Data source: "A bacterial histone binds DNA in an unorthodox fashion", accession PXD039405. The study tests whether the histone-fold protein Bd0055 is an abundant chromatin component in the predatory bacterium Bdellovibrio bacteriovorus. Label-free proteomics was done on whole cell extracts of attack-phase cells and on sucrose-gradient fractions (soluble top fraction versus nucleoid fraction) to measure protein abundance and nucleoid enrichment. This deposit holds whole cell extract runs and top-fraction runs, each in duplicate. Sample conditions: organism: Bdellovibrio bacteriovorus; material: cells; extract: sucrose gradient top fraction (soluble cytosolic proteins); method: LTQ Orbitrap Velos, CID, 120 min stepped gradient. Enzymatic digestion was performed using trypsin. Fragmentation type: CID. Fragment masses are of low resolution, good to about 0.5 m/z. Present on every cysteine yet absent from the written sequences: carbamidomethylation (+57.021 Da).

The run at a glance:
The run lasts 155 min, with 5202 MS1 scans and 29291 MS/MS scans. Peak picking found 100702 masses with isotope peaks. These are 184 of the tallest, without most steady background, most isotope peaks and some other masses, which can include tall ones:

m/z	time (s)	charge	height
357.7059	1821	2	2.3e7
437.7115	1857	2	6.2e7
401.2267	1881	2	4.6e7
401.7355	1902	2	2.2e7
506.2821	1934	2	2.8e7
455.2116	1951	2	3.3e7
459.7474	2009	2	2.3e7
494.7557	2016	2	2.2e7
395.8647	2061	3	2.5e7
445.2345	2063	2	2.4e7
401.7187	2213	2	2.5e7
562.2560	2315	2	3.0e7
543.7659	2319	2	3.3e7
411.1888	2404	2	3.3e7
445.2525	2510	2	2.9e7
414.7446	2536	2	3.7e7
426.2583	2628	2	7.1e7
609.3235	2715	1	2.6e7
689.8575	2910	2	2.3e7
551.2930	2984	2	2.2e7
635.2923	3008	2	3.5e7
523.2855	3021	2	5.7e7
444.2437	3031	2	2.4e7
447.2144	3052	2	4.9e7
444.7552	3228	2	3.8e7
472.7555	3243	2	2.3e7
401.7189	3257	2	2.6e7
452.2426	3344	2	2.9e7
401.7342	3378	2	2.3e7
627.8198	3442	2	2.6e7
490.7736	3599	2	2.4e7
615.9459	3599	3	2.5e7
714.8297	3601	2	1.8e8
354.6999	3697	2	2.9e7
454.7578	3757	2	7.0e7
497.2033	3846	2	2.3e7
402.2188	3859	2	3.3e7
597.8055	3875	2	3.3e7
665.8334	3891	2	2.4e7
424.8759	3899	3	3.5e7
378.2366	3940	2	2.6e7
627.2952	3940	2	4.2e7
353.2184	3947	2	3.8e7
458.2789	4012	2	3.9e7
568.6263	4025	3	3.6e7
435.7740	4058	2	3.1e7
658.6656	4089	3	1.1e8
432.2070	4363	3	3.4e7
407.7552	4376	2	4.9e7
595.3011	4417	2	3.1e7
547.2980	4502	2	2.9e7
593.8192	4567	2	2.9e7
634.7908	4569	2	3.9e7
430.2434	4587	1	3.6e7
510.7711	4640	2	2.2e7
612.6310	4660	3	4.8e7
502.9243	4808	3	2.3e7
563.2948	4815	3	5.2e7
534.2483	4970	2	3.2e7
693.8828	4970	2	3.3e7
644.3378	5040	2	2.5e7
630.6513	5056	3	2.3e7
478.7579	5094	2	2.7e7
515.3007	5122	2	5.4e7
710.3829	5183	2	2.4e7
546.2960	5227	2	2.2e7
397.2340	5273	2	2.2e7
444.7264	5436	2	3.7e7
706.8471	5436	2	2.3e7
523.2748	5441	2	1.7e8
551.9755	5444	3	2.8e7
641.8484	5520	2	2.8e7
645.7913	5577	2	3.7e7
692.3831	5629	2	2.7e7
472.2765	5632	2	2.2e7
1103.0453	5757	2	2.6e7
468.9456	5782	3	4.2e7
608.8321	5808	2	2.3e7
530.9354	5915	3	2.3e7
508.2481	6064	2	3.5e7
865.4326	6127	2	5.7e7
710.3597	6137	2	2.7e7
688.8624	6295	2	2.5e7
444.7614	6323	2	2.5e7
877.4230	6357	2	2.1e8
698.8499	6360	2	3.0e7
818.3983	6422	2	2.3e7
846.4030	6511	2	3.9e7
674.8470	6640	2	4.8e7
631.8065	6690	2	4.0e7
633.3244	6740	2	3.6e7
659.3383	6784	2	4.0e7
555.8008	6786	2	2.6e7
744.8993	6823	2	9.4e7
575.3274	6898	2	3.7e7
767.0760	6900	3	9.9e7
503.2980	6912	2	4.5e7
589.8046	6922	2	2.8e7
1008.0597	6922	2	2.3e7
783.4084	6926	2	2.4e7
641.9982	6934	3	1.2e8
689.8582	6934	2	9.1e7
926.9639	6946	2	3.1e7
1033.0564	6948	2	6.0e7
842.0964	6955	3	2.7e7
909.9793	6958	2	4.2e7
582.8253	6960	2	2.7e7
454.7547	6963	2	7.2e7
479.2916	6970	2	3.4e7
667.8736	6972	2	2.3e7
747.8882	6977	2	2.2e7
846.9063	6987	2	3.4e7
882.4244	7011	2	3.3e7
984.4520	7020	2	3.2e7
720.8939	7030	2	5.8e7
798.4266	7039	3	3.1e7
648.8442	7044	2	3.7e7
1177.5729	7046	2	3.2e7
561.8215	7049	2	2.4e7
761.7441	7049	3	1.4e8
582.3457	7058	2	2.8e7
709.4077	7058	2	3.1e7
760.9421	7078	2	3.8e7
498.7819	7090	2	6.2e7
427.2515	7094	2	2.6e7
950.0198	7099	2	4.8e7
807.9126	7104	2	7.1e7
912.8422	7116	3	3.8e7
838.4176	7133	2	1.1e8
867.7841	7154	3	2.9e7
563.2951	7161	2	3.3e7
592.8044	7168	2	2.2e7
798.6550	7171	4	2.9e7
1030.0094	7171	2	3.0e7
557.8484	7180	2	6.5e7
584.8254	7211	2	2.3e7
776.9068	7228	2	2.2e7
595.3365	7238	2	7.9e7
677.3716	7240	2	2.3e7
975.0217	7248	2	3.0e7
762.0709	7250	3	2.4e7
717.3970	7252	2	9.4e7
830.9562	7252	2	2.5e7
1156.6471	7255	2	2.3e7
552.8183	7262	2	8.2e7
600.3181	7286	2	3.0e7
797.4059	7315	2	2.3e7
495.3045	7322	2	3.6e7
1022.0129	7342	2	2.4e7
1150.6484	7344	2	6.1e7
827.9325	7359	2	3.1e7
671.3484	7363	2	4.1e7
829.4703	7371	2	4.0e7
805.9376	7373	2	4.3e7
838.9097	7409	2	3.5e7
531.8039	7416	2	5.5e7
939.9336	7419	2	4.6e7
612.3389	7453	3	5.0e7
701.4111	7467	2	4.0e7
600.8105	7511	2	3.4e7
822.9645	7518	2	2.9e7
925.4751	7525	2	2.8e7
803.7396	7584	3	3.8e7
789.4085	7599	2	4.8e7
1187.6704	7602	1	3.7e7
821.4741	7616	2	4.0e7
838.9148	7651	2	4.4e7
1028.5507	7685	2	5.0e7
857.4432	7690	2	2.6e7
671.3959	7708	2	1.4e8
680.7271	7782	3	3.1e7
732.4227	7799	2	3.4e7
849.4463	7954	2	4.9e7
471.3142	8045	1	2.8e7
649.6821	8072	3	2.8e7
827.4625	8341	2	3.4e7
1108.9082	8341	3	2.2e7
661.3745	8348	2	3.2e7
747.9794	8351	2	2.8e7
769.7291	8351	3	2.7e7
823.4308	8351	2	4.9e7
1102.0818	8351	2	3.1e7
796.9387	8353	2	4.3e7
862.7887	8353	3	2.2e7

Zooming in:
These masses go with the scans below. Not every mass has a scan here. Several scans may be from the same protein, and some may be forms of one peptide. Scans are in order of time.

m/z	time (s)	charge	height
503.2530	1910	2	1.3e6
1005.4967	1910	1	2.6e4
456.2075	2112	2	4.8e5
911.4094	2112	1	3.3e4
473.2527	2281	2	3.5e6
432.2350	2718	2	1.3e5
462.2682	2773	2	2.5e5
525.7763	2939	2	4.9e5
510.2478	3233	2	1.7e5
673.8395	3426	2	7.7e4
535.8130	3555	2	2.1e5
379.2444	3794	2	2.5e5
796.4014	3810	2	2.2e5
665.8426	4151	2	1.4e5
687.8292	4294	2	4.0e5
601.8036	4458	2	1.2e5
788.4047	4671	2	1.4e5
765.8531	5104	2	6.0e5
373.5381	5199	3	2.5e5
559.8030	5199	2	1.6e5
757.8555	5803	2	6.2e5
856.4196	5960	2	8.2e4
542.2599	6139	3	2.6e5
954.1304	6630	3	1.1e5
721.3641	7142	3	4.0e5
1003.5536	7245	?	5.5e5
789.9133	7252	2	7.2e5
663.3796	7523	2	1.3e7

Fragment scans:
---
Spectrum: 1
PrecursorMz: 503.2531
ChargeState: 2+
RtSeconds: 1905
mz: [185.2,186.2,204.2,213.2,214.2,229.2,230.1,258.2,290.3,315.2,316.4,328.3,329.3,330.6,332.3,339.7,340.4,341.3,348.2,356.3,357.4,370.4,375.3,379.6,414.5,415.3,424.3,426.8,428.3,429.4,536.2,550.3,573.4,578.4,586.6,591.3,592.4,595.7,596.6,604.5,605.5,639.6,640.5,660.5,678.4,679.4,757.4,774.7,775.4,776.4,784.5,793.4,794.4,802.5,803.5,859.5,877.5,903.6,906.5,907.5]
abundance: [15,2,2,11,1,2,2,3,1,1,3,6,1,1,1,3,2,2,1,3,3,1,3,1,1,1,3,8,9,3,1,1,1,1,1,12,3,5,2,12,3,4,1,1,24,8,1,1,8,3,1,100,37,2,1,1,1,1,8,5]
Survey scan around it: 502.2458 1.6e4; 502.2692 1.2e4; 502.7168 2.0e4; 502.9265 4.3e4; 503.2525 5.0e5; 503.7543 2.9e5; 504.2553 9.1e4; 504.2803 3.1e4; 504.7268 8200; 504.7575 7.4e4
Peak annotations: 341.3: y3 +HGK | 428.3: y4 +S | 591.3: y5 +Y | 678.4: y6 +S | 339.7: y6(2+) | 793.4: y7 +D | 906.5: y8 +L | 213.2: b2 +VL | 328.3: b3 +D | 802.5: b7 | 775.4: y7-H2O | 185.2: a2 | 429.4: y4 13C | 592.4: y5 13C | 679.4: y6 13C | 794.4: y7 13C | 803.5: b7 13C | 907.5: y8 13C
Peptide: VLDSYSHGK, 99%
From: S-adenosylmethionine decarboxylase proenzyme (speE, Q6MHD4)

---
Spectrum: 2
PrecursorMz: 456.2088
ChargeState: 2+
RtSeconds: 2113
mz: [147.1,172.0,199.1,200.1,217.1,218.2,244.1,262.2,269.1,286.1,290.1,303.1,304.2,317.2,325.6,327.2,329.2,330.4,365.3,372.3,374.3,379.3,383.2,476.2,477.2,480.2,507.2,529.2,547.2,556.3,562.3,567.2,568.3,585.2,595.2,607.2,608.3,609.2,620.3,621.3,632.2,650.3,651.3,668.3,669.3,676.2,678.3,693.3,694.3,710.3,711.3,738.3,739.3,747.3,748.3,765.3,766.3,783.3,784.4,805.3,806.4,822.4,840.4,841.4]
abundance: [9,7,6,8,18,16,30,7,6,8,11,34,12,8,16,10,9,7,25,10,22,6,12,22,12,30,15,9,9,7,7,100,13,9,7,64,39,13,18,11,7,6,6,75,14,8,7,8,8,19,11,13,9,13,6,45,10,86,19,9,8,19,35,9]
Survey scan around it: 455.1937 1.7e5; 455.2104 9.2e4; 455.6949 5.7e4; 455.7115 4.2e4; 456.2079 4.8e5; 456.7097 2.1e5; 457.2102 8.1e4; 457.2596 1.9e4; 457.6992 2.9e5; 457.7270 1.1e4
Peak annotations: 147.1: y1 +K | 365.3: y3 +FA | 480.2: y4 +D | 567.2: y5 +S | 668.3: y6 +T | 783.3: y7 +D | 840.4: y8 +G | 244.1: b3 +AGD | 547.2: b6 +TSD | 694.3: b7 +F | 765.3: b8 +A | 200.1: y2-H2O | 650.3: y6-H2O | 651.3: y6-NH3 | 822.4: y8-H2O | 327.2: b4-H2O | 529.2: b6-H2O | 676.2: b7-H2O | 747.3: b8-H2O | 317.2: a4 | 568.3: y5 13C | 669.3: y6 13C | 748.3: b8-H2O 13C | 784.4: y7 13C | 841.4: y8 13C
Peptide: AGDTSDFAK, 99%
From: DNA polymerase I (polA, Q6MPP6)

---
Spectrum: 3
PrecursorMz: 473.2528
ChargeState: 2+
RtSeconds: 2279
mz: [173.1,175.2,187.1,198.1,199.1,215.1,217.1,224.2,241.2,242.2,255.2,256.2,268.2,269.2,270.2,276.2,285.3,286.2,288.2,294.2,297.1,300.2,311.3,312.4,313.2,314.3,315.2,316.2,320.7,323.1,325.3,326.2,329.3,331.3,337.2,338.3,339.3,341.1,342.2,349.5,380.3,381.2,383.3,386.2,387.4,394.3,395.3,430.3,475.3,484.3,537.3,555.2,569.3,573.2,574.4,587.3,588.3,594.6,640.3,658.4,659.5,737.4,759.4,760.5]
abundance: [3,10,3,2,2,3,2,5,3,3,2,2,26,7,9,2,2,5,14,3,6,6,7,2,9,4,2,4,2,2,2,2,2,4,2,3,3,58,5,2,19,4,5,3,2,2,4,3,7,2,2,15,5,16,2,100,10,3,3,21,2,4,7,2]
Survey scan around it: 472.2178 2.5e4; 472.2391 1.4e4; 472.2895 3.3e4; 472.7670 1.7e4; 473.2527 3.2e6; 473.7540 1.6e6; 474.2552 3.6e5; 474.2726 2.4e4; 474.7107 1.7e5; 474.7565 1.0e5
Peak annotations: none
Peptide: no confident match

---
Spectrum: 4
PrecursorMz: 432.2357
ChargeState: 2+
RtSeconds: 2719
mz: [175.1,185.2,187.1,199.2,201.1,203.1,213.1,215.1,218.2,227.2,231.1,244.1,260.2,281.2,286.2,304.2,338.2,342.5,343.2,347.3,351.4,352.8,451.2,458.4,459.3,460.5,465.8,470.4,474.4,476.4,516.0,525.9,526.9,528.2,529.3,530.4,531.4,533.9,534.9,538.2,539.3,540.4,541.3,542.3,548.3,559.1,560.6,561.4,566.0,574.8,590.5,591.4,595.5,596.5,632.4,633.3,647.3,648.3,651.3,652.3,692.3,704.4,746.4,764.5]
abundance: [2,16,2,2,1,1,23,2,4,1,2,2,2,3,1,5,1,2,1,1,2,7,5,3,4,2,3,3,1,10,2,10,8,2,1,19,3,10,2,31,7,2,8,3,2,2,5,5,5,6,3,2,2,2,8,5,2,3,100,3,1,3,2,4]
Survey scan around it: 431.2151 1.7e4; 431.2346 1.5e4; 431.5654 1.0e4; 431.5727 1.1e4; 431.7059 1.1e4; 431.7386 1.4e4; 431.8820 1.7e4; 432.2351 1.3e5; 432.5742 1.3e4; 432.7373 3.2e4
Peak annotations: 175.1: y1 +R | 304.2: y2 +E | 451.2: y3 +M[+15.9949] | 538.2: y4 +S | 651.3: y5 +L | 764.5: y6 +L | 213.1: b2 +VL | 746.4: y6-H2O | 185.2: a2 | 539.3: y4 13C | 652.3: y5 13C
Peptide: VLLSM[+15.9949]ER, 99%
From: DNA polymerase I (polA, Q6MPP6)

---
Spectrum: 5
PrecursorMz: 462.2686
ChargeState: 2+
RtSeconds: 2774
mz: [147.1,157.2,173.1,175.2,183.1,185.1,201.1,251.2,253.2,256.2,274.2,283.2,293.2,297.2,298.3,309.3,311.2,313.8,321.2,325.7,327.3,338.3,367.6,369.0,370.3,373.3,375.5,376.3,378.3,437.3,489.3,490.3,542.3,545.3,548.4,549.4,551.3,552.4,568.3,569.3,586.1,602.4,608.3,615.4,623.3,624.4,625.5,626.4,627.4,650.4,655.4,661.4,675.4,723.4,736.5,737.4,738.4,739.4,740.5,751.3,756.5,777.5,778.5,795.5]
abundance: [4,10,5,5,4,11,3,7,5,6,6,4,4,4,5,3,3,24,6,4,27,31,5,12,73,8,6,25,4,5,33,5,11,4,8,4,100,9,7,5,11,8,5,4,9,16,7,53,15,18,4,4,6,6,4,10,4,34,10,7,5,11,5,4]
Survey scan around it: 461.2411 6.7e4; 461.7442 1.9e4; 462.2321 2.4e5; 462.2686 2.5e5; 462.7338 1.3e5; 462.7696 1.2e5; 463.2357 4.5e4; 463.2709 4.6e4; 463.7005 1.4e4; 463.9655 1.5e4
Peak annotations: 147.1: y1 +K | 376.3: y3 +ND | 489.3: y4 +I | 626.4: y5 +H | 313.8: y5(2+) | 739.4: y6 +L | 370.3: y6(2+) | 185.1: b2 +AL | 298.3: b3 +L | 548.4: b5 +HI | 777.5: b7 +ND | 608.3: y5-H2O | 157.2: a2 | 490.3: y4 13C | 627.4: y5 13C | 740.5: y6 13C | 778.5: b7 13C
Peptide: ALLHINDK, 95%
From: diguanylate cyclase (Bd3125, Q6MIM9)

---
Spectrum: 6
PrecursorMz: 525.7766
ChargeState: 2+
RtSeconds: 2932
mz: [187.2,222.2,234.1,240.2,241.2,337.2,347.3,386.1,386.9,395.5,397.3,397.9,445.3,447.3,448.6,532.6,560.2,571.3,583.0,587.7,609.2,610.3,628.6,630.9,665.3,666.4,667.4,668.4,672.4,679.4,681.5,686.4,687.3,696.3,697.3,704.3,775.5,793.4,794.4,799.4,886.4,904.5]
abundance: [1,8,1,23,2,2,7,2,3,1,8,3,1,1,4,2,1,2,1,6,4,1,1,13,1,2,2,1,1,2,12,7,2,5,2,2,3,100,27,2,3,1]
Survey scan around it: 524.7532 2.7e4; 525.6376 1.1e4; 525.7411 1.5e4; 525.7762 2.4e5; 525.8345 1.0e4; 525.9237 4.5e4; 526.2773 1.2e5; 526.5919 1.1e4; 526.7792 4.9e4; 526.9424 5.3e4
Peak annotations: 347.3: y3 +LSK | 609.2: y5 +FD | 696.3: y6 +S | 793.4: y7 +P | 397.3: y7(2+) | 704.3: b6 | 679.4: y6-NH3 | 775.5: y7-H2O | 240.2: b2-H2O | 686.4: b6-H2O | 886.4: b8-H2O | 610.3: y5 13C | 697.3: y6 13C | 794.4: y7 13C
Peptide: EKPSFDLSK, 99%
From: S-adenosylmethionine decarboxylase proenzyme (speE, Q6MHD4)

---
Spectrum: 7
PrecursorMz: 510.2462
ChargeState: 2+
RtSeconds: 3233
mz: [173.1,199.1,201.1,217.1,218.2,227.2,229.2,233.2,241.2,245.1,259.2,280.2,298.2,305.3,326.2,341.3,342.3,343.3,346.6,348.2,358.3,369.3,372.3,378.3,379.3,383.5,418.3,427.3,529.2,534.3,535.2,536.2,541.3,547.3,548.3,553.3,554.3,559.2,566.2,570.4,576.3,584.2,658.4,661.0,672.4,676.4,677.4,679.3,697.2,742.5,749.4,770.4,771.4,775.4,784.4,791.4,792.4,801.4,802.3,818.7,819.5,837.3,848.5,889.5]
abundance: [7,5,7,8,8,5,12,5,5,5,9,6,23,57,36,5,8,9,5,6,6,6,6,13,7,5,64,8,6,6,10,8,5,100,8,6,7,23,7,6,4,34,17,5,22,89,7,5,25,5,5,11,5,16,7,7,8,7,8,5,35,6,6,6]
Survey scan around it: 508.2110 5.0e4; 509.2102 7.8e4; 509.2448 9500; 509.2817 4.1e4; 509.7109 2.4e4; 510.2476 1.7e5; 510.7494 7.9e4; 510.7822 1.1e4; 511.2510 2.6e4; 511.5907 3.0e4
Peak annotations: 218.2: y2 +AK | 305.3: y3 +S | 418.3: y4 +L | 547.3: y5 +E | 676.4: y6 +E | 775.4: y7 +V | 245.1: b2 +ED | 802.3: b7 | 658.4: y6-H2O | 227.2: b2-H2O | 326.2: b3-H2O | 584.2: b5-H2O | 784.4: b7-H2O | 217.1: a2 | 548.3: y5 13C | 677.4: y6 13C
Peptide: EDVEELSAK, 95%
From: ABC transporter ATP-binding protein (Bd0995, Q6MP69)

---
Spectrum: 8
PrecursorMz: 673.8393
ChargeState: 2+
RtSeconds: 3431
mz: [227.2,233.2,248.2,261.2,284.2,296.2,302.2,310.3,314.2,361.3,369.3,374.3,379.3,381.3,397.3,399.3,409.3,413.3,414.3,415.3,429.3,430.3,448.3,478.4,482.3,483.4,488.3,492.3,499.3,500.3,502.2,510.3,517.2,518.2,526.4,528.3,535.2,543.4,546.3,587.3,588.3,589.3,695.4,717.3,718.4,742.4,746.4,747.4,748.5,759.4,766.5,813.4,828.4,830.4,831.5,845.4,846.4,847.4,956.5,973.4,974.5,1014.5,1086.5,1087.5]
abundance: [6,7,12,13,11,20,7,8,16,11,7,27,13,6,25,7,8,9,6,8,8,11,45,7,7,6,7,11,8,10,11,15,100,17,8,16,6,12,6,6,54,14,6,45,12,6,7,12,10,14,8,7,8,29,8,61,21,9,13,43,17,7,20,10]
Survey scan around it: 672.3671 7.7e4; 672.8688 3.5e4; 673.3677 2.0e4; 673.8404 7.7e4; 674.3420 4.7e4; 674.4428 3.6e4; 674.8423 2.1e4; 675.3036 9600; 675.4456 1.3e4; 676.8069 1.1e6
Peak annotations: 517.2: y5 | 588.3: y6 +A | 717.3: y7 +E | 845.4: y8 +Q | 973.4: y9 +Q | 1086.5: y10 +L | 261.2: b2 +M[+15.9949]L | 374.3: b3 +L | 502.2: b4 +Q | 759.4: b6 +QE | 830.4: b7 +A | 302.2: y3-NH3 | 499.3: y5-H2O | 500.3: y5-NH3 | 828.4: y8-NH3 | 956.5: y9-NH3 | 742.4: b6-NH3 | 813.4: b7-NH3 | 233.2: a2 | 518.2: y5 13C | 589.3: y6 13C | 718.4: y7 13C | 831.5: b7 13C | 846.4: y8 13C | 974.5: y9 13C | 1087.5: y10 13C
Peptide: M[+15.9949]LLQQEAPTSGR, 99%
From: ABC transporter ATP-binding protein (Bd0995, Q6MP69)

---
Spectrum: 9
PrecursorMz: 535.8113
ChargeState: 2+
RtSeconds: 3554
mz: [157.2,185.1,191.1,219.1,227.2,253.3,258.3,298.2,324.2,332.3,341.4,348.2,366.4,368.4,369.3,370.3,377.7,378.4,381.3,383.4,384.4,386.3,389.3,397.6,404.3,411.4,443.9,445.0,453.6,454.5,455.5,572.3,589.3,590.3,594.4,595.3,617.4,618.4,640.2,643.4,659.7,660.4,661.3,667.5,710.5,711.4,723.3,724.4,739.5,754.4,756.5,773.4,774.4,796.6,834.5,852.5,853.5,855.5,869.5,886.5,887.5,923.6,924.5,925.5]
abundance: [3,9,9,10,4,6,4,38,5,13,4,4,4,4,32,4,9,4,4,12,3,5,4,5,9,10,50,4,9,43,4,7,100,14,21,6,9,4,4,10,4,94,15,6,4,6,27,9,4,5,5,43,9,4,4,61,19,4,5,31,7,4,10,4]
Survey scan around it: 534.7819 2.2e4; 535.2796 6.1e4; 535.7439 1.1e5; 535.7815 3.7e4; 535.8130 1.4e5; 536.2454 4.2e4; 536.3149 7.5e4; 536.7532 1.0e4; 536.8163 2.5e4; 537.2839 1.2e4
Peak annotations: 404.3: y3 +EQK | 589.3: y5 +GQ | 660.4: y6 +A | 773.4: y7 +L | 886.5: y8 +L | 443.9: y8(2+) | 185.1: b2 +AI | 298.2: b3 +L | 411.4: b4 +L | 667.5: b7 +AGQ | 796.6: b8 +E | 924.5: b9 +Q | 258.3: y2-NH3 | 386.3: y3-H2O | 572.3: y5-NH3 | 643.4: y6-NH3 | 756.5: y7-NH3 | 869.5: y8-NH3 | 157.2: a2 | 383.4: a4 | 590.3: y5 13C | 661.3: y6 13C | 774.4: y7 13C | 887.5: y8 13C | 925.5: b9 13C
Peptide: AILLAGQEQK, 99%
From: ABC transporter ATP-binding protein (Bd0995, Q6MP69)

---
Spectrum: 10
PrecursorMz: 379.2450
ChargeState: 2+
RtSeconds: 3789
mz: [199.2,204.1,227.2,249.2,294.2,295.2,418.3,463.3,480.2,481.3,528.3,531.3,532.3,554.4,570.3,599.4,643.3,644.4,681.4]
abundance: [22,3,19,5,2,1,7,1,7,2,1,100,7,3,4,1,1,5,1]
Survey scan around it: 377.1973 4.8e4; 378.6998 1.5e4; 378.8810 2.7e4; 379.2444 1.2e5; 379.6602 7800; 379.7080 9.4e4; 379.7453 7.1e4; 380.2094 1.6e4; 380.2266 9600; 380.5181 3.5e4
Peak annotations: 204.1: y2 +GK | 418.3: y4 +VD | 531.3: y5 +L | 644.4: y6 +I | 227.2: b2 +LI | 554.4: b5 +LVD | 199.2: a2 | 532.3: y5 13C
Peptide: LILVDGK, 75%; or IIIVDGK, 20%
From: Colicin I receptor (cirA, P17315, Escherichia coli)

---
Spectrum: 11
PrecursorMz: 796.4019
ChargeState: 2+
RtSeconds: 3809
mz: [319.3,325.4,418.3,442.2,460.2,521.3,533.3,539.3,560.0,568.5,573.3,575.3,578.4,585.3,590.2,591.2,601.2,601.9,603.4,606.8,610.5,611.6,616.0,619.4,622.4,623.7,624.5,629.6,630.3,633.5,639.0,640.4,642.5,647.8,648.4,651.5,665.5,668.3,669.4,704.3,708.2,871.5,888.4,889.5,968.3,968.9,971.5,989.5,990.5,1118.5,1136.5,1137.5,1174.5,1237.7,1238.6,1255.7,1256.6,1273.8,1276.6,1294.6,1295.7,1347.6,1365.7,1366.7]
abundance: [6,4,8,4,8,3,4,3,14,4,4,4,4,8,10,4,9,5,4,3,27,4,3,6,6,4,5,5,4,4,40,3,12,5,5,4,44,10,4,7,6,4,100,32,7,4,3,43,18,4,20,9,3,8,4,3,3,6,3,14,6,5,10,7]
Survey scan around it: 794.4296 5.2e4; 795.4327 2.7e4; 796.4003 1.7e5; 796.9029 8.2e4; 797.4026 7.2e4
Peak annotations: 319.3: y3 +TAK | 418.3: y4 +V | 533.3: y5 +D | 590.2: y6 +G | 888.4: y9 +PNS | 989.5: y10 +T | 1136.5: y11 +M[+15.9949] | 1237.7: y12 +T | 619.4: y12(2+) | 1294.6: y13 +G | 647.8: y13(2+) | 1365.7: y14 +A | 603.4: b6 | 704.3: b7 +T | 1174.5: b12 | 1273.8: b13 +V | 573.3: y6-NH3 | 871.5: y9-NH3 | 971.5: y10-H2O | 1118.5: y11-H2O | 560.0: y11-H2O(2+) | 610.5: y12-H2O(2+) | 1276.6: y13-H2O | 639.0: y13-H2O(2+) | 1347.6: y14-H2O | 585.3: b6-H2O | 1255.7: b13-H2O | 1256.6: b13-NH3 | 575.3: a6 | 591.2: y6 13C | 889.5: y9 13C | 990.5: y10 13C | 1137.5: y11 13C | 1238.6: y12 13C | 1295.7: y13 13C | 1366.7: y14 13C
Peptide: ILAGTM[+15.9949]TPNSGDVTAK, 99%
From: ABC transporter ATP-binding protein (Bd0995, Q6MP69)

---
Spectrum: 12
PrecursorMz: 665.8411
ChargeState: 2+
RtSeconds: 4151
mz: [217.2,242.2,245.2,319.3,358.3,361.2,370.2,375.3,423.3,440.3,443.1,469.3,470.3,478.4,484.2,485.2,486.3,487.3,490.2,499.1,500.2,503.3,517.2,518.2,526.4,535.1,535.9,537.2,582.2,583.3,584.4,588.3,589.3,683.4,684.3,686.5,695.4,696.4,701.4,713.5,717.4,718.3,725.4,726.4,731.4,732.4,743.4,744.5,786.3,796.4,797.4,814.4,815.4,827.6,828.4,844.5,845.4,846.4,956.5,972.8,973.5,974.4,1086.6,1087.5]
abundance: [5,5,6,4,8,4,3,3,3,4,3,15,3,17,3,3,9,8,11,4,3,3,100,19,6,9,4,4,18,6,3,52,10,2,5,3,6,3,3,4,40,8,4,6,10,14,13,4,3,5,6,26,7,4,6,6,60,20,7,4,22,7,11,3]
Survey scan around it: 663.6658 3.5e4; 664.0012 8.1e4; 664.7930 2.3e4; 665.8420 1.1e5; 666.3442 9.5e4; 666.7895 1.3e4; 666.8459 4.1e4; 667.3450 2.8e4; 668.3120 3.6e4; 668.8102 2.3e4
Compared with scan 8, this peptide measures about 16.00 Da lighter. Recurring here: scan 8's y5, y6, y7, y8, y9 and y10. Moved by the same mass: scan 8's b2 to 245.2, b3 to 358.3, b4 to 486.3, b6 to 743.4, b7 to 814.4.
Peak annotations: 319.3: y3 +SGR | 517.2: y5 +PT | 588.3: y6 +A | 717.4: y7 +E | 845.4: y8 +Q | 423.3: y8(2+) | 973.5: y9 +Q | 1086.6: y10 +L | 245.2: b2 +ML | 358.3: b3 +L | 486.3: b4 +Q | 743.4: b6 +QE | 814.4: b7 +A | 828.4: y8-NH3 | 956.5: y9-NH3 | 478.4: y9-H2O(2+) | 469.3: b4-NH3 | 725.4: b6-H2O | 726.4: b6-NH3 | 796.4: b7-H2O | 797.4: b7-NH3 | 217.2: a2 | 470.3: b4-NH3 13C | 518.2: y5 13C | 589.3: y6 13C | 718.3: y7 13C | 744.5: b6 13C | 815.4: b7 13C | 846.4: y8 13C | 974.4: y9 13C | 1087.5: y10 13C
Peptide: MLLQQEAPTSGR, 99%
From: ABC transporter ATP-binding protein (Bd0995, Q6MP69)

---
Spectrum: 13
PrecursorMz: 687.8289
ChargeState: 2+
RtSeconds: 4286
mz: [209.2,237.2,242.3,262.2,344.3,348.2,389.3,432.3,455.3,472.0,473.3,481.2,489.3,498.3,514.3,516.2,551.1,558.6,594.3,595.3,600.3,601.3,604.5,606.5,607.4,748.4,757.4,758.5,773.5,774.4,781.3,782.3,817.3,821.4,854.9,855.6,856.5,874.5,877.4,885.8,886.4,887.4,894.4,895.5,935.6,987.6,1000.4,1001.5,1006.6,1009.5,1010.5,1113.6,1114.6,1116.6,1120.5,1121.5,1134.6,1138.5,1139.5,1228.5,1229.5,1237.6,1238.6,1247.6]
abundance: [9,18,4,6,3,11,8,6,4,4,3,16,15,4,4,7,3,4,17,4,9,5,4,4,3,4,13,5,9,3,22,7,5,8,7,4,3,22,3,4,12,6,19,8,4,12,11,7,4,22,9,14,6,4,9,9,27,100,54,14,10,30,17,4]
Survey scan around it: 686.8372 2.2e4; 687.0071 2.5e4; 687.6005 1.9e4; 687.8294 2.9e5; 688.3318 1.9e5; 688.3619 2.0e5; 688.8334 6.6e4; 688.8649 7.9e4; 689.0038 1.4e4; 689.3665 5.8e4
Peak annotations: 262.2: y2 +DK | 489.3: y4 +NI | 781.3: y6 +YE | 894.4: y7 +I | 1009.5: y8 +D | 1138.5: y9 +E | 1237.6: y10 +V | 237.2: b2 +HV | 481.2: b4 +ED | 594.3: b5 +I | 757.4: b6 +Y | 886.4: b7 +E | 1000.4: b8 +N | 1113.6: b9 +I | 1228.5: b10 +D | 600.3: y5-H2O | 877.4: y7-NH3 | 1120.5: y9-H2O | 1121.5: y9-NH3 | 348.2: b3-H2O | 209.2: a2 | 595.3: b5 13C | 758.5: b6 13C | 782.3: y6 13C | 887.4: b7 13C | 895.5: y7 13C | 1001.5: b8 13C | 1010.5: y8 13C | 1114.6: b9 13C | 1139.5: y9 13C | 1229.5: b10 13C | 1238.6: y10 13C
Peptide: HVEDIYENIDK, 99%
From: DNA polymerase I (polA, Q6MPP6)

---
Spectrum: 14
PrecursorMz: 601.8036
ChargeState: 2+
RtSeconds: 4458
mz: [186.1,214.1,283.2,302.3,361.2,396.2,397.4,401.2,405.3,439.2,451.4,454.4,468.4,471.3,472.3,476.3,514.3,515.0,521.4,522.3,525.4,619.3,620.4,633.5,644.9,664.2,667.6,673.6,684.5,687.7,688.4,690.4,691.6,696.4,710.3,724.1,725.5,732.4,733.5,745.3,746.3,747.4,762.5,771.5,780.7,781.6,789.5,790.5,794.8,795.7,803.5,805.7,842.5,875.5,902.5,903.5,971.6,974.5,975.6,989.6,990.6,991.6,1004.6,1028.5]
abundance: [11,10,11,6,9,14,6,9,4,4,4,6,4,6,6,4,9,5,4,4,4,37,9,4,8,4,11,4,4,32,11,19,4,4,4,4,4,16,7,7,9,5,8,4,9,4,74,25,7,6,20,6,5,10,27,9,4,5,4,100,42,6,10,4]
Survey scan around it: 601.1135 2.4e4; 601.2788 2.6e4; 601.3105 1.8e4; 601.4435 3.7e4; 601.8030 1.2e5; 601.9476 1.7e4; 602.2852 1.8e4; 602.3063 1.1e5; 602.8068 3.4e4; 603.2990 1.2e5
Peak annotations: 361.2: y3 +GER | 619.3: y5 +EE | 732.4: y6 +I | 789.5: y7 +G | 902.5: y8 +L | 989.6: y9 +S | 214.1: b2 +NV | 471.3: b5 +SLG | 842.5: b8 +IEE | 1028.5: b10 +GE | 472.3: y4-H2O | 771.5: y7-H2O | 971.6: y9-H2O | 283.2: b3-H2O | 396.2: b4-H2O | 454.4: b5-NH3 | 696.4: b7-NH3 | 186.1: a2 | 620.4: y5 13C | 733.5: y6 13C | 790.5: y7 13C | 903.5: y8 13C | 990.6: y9 13C
Peptide: NVSLGIEEGER, 99%
From: ABC transporter ATP-binding protein (Bd0995, Q6MP69)

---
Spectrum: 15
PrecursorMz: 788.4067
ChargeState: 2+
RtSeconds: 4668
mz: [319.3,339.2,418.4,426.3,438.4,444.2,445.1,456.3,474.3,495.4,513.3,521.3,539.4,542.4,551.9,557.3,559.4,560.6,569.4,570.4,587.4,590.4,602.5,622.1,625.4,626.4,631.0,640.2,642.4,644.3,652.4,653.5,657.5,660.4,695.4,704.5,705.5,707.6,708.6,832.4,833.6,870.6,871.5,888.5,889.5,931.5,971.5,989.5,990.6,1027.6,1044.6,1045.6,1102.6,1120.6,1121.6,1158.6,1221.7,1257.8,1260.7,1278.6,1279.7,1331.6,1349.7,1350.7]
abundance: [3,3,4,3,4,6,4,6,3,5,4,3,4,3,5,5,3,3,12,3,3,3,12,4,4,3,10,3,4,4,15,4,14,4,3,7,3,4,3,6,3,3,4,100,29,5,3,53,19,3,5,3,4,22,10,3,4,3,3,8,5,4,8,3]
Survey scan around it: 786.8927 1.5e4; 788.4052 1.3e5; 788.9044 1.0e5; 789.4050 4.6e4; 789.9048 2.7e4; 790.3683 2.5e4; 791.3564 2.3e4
Relative to scan 11, this peptide measures about 15.99 Da lighter. Recurring here: scan 11's y3, y4, y6, y9 and y10. Moved by the same mass: that scan's b6 to 587.4, b12 to 1158.6, b13 to 1257.8, y11 to 1120.6, y12 to 1221.7.
Peak annotations: 319.3: y3 +TAK | 418.4: y4 +V | 590.4: y6 +GD | 888.5: y9 +PNS | 989.5: y10 +T | 495.4: y10(2+) | 1120.6: y11 +M | 1221.7: y12 +T | 1278.6: y13 +G | 1349.7: y14 +A | 456.3: b5 | 587.4: b6 +M | 1158.6: b12 | 1257.8: b13 +V | 870.6: y9-H2O | 971.5: y10-H2O | 1102.6: y11-H2O | 602.5: y12-H2O(2+) | 1260.7: y13-H2O | 631.0: y13-H2O(2+) | 438.4: b5-H2O | 569.4: b6-H2O | 559.4: a6 | 889.5: y9 13C | 990.6: y10 13C | 1121.6: y11 13C | 1279.7: y13 13C | 1350.7: y14 13C
Peptide: ILAGTMTPNSGDVTAK, 99%
From: ABC transporter ATP-binding protein (Bd0995, Q6MP69)

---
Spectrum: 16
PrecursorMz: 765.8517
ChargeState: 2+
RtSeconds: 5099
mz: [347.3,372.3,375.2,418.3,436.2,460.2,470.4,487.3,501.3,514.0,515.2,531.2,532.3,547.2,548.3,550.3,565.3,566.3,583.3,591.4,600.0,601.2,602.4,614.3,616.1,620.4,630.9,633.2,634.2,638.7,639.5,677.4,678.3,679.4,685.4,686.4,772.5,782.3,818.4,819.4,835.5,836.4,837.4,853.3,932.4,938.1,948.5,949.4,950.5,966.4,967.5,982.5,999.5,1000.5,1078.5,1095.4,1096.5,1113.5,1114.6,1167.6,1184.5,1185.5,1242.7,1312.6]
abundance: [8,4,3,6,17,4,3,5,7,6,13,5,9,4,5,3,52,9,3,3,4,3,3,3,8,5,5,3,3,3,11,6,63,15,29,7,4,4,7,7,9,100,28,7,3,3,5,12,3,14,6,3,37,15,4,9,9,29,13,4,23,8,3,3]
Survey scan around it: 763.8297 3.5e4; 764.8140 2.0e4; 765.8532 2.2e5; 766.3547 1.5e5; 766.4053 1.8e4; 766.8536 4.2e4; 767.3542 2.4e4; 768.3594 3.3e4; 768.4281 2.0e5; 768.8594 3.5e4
Peak annotations: 436.2: y3 +M[+15.9949]NR | 565.3: y4 +E | 678.3: y5 +L | 375.2: y6(2+) +A | 836.4: y7 +S | 999.5: y8 +Y | 1113.5: y9 +N | 1184.5: y10 +A | 1312.6: y11 +Q | 347.3: b3 +AFQ | 532.3: b5 +AN | 782.3: b7 +YS | 853.3: b8 +A | 966.4: b9 +L | 1095.4: b10 +E | 1242.7: b11 +M[+15.9949] | 547.2: y4-H2O | 818.4: y7-H2O | 819.4: y7-NH3 | 982.5: y8-NH3 | 1167.6: y10-NH3 | 515.2: b5-NH3 | 677.4: b6-H2O | 835.5: b8-H2O | 948.5: b9-H2O | 949.4: b9-NH3 | 1078.5: b10-NH3 | 566.3: y4 13C | 679.4: y5 13C | 837.4: y7 13C | 950.5: b9-NH3 13C | 967.5: b9 13C | 1000.5: y8 13C | 1114.6: y9 13C | 1185.5: y10 13C
Peptide: AFQANYSALEM[+15.9949]NR, 70%; or AFQANYSAIEM[+15.9949]NR, 25%
From: S-adenosylmethionine decarboxylase proenzyme (speE, Q6MHD4)

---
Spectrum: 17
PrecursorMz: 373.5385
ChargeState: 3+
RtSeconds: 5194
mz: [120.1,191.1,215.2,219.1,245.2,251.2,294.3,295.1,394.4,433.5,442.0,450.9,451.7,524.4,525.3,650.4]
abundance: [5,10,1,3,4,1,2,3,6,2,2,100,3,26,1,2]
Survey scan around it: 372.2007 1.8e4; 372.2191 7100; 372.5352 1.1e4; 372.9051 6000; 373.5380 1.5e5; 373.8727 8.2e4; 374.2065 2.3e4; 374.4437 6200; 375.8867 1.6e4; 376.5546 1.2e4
Peak annotations: 294.3: y2 +FK | 650.4: y5 +ELN | 394.4: y6(2+) +H | 450.9: y7(2+) +L | 524.4: y8(2+) +F | 219.1: b2 +AF | 442.0: y7-H2O(2+) | 191.1: a2 | 120.1: F immonium
Peptide: AFLHELNFK, 99%
From: DNA polymerase I (polA, Q6MPP6)

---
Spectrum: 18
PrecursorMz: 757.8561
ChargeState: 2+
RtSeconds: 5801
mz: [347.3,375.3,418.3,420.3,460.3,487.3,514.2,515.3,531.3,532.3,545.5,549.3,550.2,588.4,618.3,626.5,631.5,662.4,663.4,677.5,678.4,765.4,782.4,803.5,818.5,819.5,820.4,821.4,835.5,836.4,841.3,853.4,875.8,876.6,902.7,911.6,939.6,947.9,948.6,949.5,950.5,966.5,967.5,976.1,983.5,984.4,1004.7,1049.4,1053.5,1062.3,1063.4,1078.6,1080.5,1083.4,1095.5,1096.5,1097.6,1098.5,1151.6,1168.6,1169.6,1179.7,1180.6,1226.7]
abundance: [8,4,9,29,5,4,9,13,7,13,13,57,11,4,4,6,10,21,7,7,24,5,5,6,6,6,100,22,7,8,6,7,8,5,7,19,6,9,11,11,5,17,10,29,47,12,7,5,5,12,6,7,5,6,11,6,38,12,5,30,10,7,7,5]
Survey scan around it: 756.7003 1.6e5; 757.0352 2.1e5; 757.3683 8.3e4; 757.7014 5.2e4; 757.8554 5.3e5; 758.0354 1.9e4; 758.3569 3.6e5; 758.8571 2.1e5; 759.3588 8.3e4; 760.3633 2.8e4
Peak annotations: 420.3: y3 +MNR | 549.3: y4 +E | 662.4: y5 +L | 820.4: y7 +SA | 983.5: y8 +Y | 1097.6: y9 +N | 1168.6: y10 +A | 347.3: b3 +AFQ | 418.3: b4 +A | 532.3: b5 +N | 782.4: b7 +YS | 853.4: b8 +A | 966.5: b9 +L | 1095.5: b10 +E | 1226.7: b11 +M | 531.3: y4-H2O | 803.5: y7-NH3 | 1080.5: y9-NH3 | 1151.6: y10-NH3 | 514.2: b5-H2O | 515.3: b5-NH3 | 677.5: b6-H2O | 678.4: b6-NH3 | 765.4: b7-NH3 | 835.5: b8-H2O | 836.4: b8-NH3 | 949.5: b9-NH3 | 1078.6: b10-NH3 | 550.2: y4 13C | 663.4: y5 13C | 821.4: y7 13C | 950.5: b9-NH3 13C | 967.5: b9 13C | 984.4: y8 13C | 1096.5: b10 13C | 1098.5: y9 13C | 1169.6: y10 13C
Peptide: AFQANYSALEMNR, 70%; or AFQANYSAIEMNR, 25%
From: S-adenosylmethionine decarboxylase proenzyme (speE, Q6MHD4)

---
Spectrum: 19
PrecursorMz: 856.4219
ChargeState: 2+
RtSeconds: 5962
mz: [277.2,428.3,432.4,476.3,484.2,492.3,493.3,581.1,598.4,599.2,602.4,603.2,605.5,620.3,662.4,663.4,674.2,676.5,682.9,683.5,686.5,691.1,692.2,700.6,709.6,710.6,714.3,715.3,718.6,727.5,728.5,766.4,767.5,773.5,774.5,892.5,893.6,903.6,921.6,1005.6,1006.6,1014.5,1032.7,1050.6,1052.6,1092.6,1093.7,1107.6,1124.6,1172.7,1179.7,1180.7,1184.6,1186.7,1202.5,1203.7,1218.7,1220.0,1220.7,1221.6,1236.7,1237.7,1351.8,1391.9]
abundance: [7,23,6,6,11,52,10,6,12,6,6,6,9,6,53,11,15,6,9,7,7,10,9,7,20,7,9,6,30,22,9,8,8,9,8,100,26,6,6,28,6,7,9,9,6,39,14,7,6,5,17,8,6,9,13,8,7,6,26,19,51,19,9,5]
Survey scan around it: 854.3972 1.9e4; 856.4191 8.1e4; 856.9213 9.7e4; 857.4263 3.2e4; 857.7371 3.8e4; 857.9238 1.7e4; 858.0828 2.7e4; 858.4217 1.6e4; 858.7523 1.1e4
Peak annotations: 492.3: y4 | 605.5: y5 +I | 662.4: y6 +G | 892.5: y8 +TE | 1005.6: y9 +I | 1092.6: y10 +S | 1179.7: y11 +S | 1236.7: y12 +G | 682.9: y13(2+) +Q | 718.6: y14(2+) +A | 277.2: b2 +FE | 476.3: b4 +AQ | 620.3: b6 +GS | 921.6: b9 +SIT | 1050.6: b10 +E | 1107.6: b11 +G | 1220.7: b12 +I | 773.5: y7-H2O | 1218.7: y12-H2O | 709.6: y14-H2O(2+) | 602.4: b6-H2O | 903.6: b9-H2O | 1202.5: b12-H2O | 493.3: y4 13C | 663.4: y6 13C | 893.6: y8 13C | 1006.6: y9 13C | 1093.7: y10 13C | 1180.7: y11 13C | 1203.7: b12-H2O 13C | 1221.6: b12 13C | 1237.7: y12 13C
Peptide: FEAQGSSITEGIGIM[+15.9949]R, 99%
From: CysM protein (cysM, Q6MM94)

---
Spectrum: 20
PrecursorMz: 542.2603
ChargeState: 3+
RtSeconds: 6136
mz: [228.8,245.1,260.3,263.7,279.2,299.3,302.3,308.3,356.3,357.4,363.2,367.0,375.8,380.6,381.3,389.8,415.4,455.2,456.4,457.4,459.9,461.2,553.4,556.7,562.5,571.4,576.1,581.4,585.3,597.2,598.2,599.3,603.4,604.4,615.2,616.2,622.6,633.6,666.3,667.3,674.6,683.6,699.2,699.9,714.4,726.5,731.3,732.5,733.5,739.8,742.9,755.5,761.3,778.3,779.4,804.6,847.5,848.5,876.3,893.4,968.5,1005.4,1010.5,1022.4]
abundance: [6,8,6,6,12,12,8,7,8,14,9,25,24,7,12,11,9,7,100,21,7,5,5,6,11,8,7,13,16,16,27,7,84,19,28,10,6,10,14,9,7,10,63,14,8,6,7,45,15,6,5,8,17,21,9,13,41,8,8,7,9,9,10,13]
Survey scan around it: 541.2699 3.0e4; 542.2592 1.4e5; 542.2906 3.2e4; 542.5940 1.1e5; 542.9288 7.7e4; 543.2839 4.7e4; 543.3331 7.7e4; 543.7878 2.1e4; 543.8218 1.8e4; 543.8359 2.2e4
Peak annotations: 260.3: y2 +LK | 456.4: y4 +PV | 228.8: y4(2+) | 603.4: y5 +F | 302.3: y5(2+) | 732.5: y6 +E | 367.0: y6(2+) | 847.5: y7 +D | 1010.5: y8 +Y | 615.2: b5 | 308.3: b5(2+) | 778.3: b6 +Y | 389.8: b6(2+) | 893.4: b7 +D | 1022.4: b8 +E | 683.6: b11(2+) +FPV | 714.4: y6-H2O | 415.4: y7-H2O(2+) | 363.2: b3-H2O | 597.2: b5-H2O | 598.2: b5-NH3 | 585.3: b9(2+) or y5-H2O | 457.4: y4 13C | 599.3: b5-NH3 13C | 604.4: y5 13C | 616.2: b5 13C | 733.5: y6 13C | 779.4: b6 13C | 848.5: y7 13C
Peptide: QDHYAYDEFPVLK, 99%
From: Probable ATP-binding protein YbiT (Bd3637, Q6MHB3)

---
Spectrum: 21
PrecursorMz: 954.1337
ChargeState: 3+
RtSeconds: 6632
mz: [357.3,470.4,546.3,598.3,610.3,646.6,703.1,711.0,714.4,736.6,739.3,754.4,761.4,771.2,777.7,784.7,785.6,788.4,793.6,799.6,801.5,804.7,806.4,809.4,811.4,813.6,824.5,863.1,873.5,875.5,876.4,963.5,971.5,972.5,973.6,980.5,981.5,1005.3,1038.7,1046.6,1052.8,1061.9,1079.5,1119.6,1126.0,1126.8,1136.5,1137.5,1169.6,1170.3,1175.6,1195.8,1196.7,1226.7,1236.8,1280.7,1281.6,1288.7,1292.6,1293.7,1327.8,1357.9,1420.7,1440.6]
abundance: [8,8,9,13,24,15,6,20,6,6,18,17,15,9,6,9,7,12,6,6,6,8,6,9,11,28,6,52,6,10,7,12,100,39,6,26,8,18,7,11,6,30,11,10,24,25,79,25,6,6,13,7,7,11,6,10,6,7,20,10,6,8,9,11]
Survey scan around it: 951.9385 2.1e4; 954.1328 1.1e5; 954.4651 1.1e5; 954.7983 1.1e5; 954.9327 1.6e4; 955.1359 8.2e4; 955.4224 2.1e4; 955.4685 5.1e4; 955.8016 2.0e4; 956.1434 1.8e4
Peak annotations: 610.3: y5 | 739.3: y6 +E | 980.5: y8 +QL | 1079.5: y9 +V | 1136.5: y10 +G | 1292.6: y12 +GV | 1420.7: y13 +Q | 711.0: y13(2+) | 714.4: b7 | 801.5: b8 +S | 971.5: b10 +GI | 1327.8: b14 | 1440.6: b15 +I | 813.6: b17(2+) +QG | 863.1: b18(2+) +V | 1005.3: b21(2+) +GVQ | 1061.9: b22(2+) +L | 1126.0: b23(2+) +E | 1226.7: b25(2+) +SN | 1357.9: b27(2+) +DM[+15.9949] | 1119.6: y10-NH3 | 972.5: b10 13C | 981.5: y8 13C | 1137.5: y10 13C | 1293.7: y12 13C
Peptide: SFVATHASGIPGSDIQGVGVQLESNDM[+15.9949]K, 99%
From: diguanylate cyclase (Bd3125, Q6MIM9)

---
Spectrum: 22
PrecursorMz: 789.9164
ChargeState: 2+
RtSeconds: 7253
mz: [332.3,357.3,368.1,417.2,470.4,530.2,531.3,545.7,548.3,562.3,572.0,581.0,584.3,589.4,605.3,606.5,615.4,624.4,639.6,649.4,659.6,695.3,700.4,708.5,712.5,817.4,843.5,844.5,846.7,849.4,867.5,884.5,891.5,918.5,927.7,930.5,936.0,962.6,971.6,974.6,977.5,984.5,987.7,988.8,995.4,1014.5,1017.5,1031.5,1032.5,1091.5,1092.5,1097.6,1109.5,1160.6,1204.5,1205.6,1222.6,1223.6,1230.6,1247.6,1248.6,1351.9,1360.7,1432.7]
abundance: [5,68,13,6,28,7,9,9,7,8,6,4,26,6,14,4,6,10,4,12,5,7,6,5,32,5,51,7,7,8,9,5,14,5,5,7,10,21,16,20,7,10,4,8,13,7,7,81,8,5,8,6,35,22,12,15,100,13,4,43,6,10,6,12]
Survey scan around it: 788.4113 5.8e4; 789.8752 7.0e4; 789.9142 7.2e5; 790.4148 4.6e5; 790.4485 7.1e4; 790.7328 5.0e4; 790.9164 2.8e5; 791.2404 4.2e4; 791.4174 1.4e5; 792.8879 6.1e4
Peak annotations: 562.3: y5 | 649.4: y6 +S | 891.5: y8 +EI | 962.6: y9 +A | 1109.5: y10 +F | 1222.6: y11 +L | 1351.9: y12 +E | 357.3: b3 +VQE | 470.4: b4 +L | 817.4: b7 +FAE | 930.5: b8 +I | 1017.5: b9 +S | 1432.7: b13 | 1091.5: y10-H2O | 1092.5: y10-NH3 | 1205.6: y11-NH3 | 589.4: a5 | 1223.6: y11 13C
Peptide: VQELFAEISSLQSK, 90%
From: ABC transporter ATP-binding protein (Bd0995, Q6MP69)

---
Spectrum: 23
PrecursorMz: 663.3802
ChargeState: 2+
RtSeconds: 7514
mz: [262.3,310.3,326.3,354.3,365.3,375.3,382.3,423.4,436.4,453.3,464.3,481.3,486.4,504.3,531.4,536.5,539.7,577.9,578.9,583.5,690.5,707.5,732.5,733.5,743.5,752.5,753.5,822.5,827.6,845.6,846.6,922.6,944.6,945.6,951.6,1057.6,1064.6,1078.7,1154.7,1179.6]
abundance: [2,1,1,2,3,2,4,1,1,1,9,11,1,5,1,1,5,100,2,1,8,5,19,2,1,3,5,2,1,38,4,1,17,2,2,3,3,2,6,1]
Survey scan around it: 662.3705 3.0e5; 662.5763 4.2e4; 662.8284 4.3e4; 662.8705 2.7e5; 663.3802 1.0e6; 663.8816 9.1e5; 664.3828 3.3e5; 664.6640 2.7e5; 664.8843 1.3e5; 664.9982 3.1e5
Peak annotations: none
Peptide: no reliable match

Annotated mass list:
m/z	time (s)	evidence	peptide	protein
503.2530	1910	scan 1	VLDSYSHGK	speE
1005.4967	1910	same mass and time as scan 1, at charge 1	VLDSYSHGK	speE
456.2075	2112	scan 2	AGDTSDFAK	polA
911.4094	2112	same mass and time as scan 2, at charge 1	AGDTSDFAK	polA
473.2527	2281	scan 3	not assigned	-
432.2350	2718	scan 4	VLLSM[+15.9949]ER	polA
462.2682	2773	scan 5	ALLHINDK	diguanylate cyclase (Q6MIM9)
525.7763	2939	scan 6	EKPSFDLSK	speE
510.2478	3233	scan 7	EDVEELSAK	ABC transporter ATP-binding protein (Q6MP69)
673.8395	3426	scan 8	M[+15.9949]LLQQEAPTSGR	ABC transporter ATP-binding protein (Q6MP69)
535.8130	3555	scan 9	AILLAGQEQK	ABC transporter ATP-binding protein (Q6MP69)
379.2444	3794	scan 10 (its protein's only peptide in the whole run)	LILVDGK (I or L uncertain)	cirA (rests on one peptide)
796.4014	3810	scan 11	ILAGTM[+15.9949]TPNSGDVTAK	ABC transporter ATP-binding protein (Q6MP69)
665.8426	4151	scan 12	MLLQQEAPTSGR	ABC transporter ATP-binding protein (Q6MP69)
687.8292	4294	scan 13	HVEDIYENIDK	polA
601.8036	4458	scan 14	NVSLGIEEGER	ABC transporter ATP-binding protein (Q6MP69)
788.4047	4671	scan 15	ILAGTMTPNSGDVTAK	ABC transporter ATP-binding protein (Q6MP69)
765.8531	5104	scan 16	AFQANYSALEM[+15.9949]NR (I or L uncertain)	speE
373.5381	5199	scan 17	AFLHELNFK	polA
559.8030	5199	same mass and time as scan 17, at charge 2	AFLHELNFK	polA
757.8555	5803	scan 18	AFQANYSALEMNR (I or L uncertain)	speE
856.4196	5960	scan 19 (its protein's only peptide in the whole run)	FEAQGSSITEGIGIM[+15.9949]R	cysM (rests on one peptide)
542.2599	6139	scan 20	QDHYAYDEFPVLK	Probable ATP-binding protein YbiT (Q6MHB3)
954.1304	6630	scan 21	SFVATHASGIPGSDIQGVGVQLESNDM[+15.9949]K	diguanylate cyclase (Q6MIM9)
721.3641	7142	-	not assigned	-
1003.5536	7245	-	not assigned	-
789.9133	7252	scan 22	VQELFAEISSLQSK	ABC transporter ATP-binding protein (Q6MP69)
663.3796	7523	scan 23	not assigned	-

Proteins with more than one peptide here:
- Scans 1, 6, 16 and 18: 3 peptides of S-adenosylmethionine decarboxylase proenzyme (speE, Q6MHD4). These scans cover residues 99-111, 129-137 and 177-185 of its 428 residues.
- Scans 2, 4, 13 and 17: 4 peptides of DNA polymerase I (polA, Q6MPP6). These scans cover residues 205-215, 266-274, 418-426 and 479-485 of its 863 residues.
- Scans 5 and 21: 2 peptides of diguanylate cyclase (Bd3125, Q6MIM9). These scans cover residues 214-241 and 466-473 of its 496 residues.
- Scans 7, 8, 9, 11, 12, 14, 15 and 22: 6 peptides of ABC transporter ATP-binding protein (Bd0995, Q6MP69). These scans cover residues 21-31, 48-63, 214-223, 261-269, 334-345 and 571-584 of its 603 residues.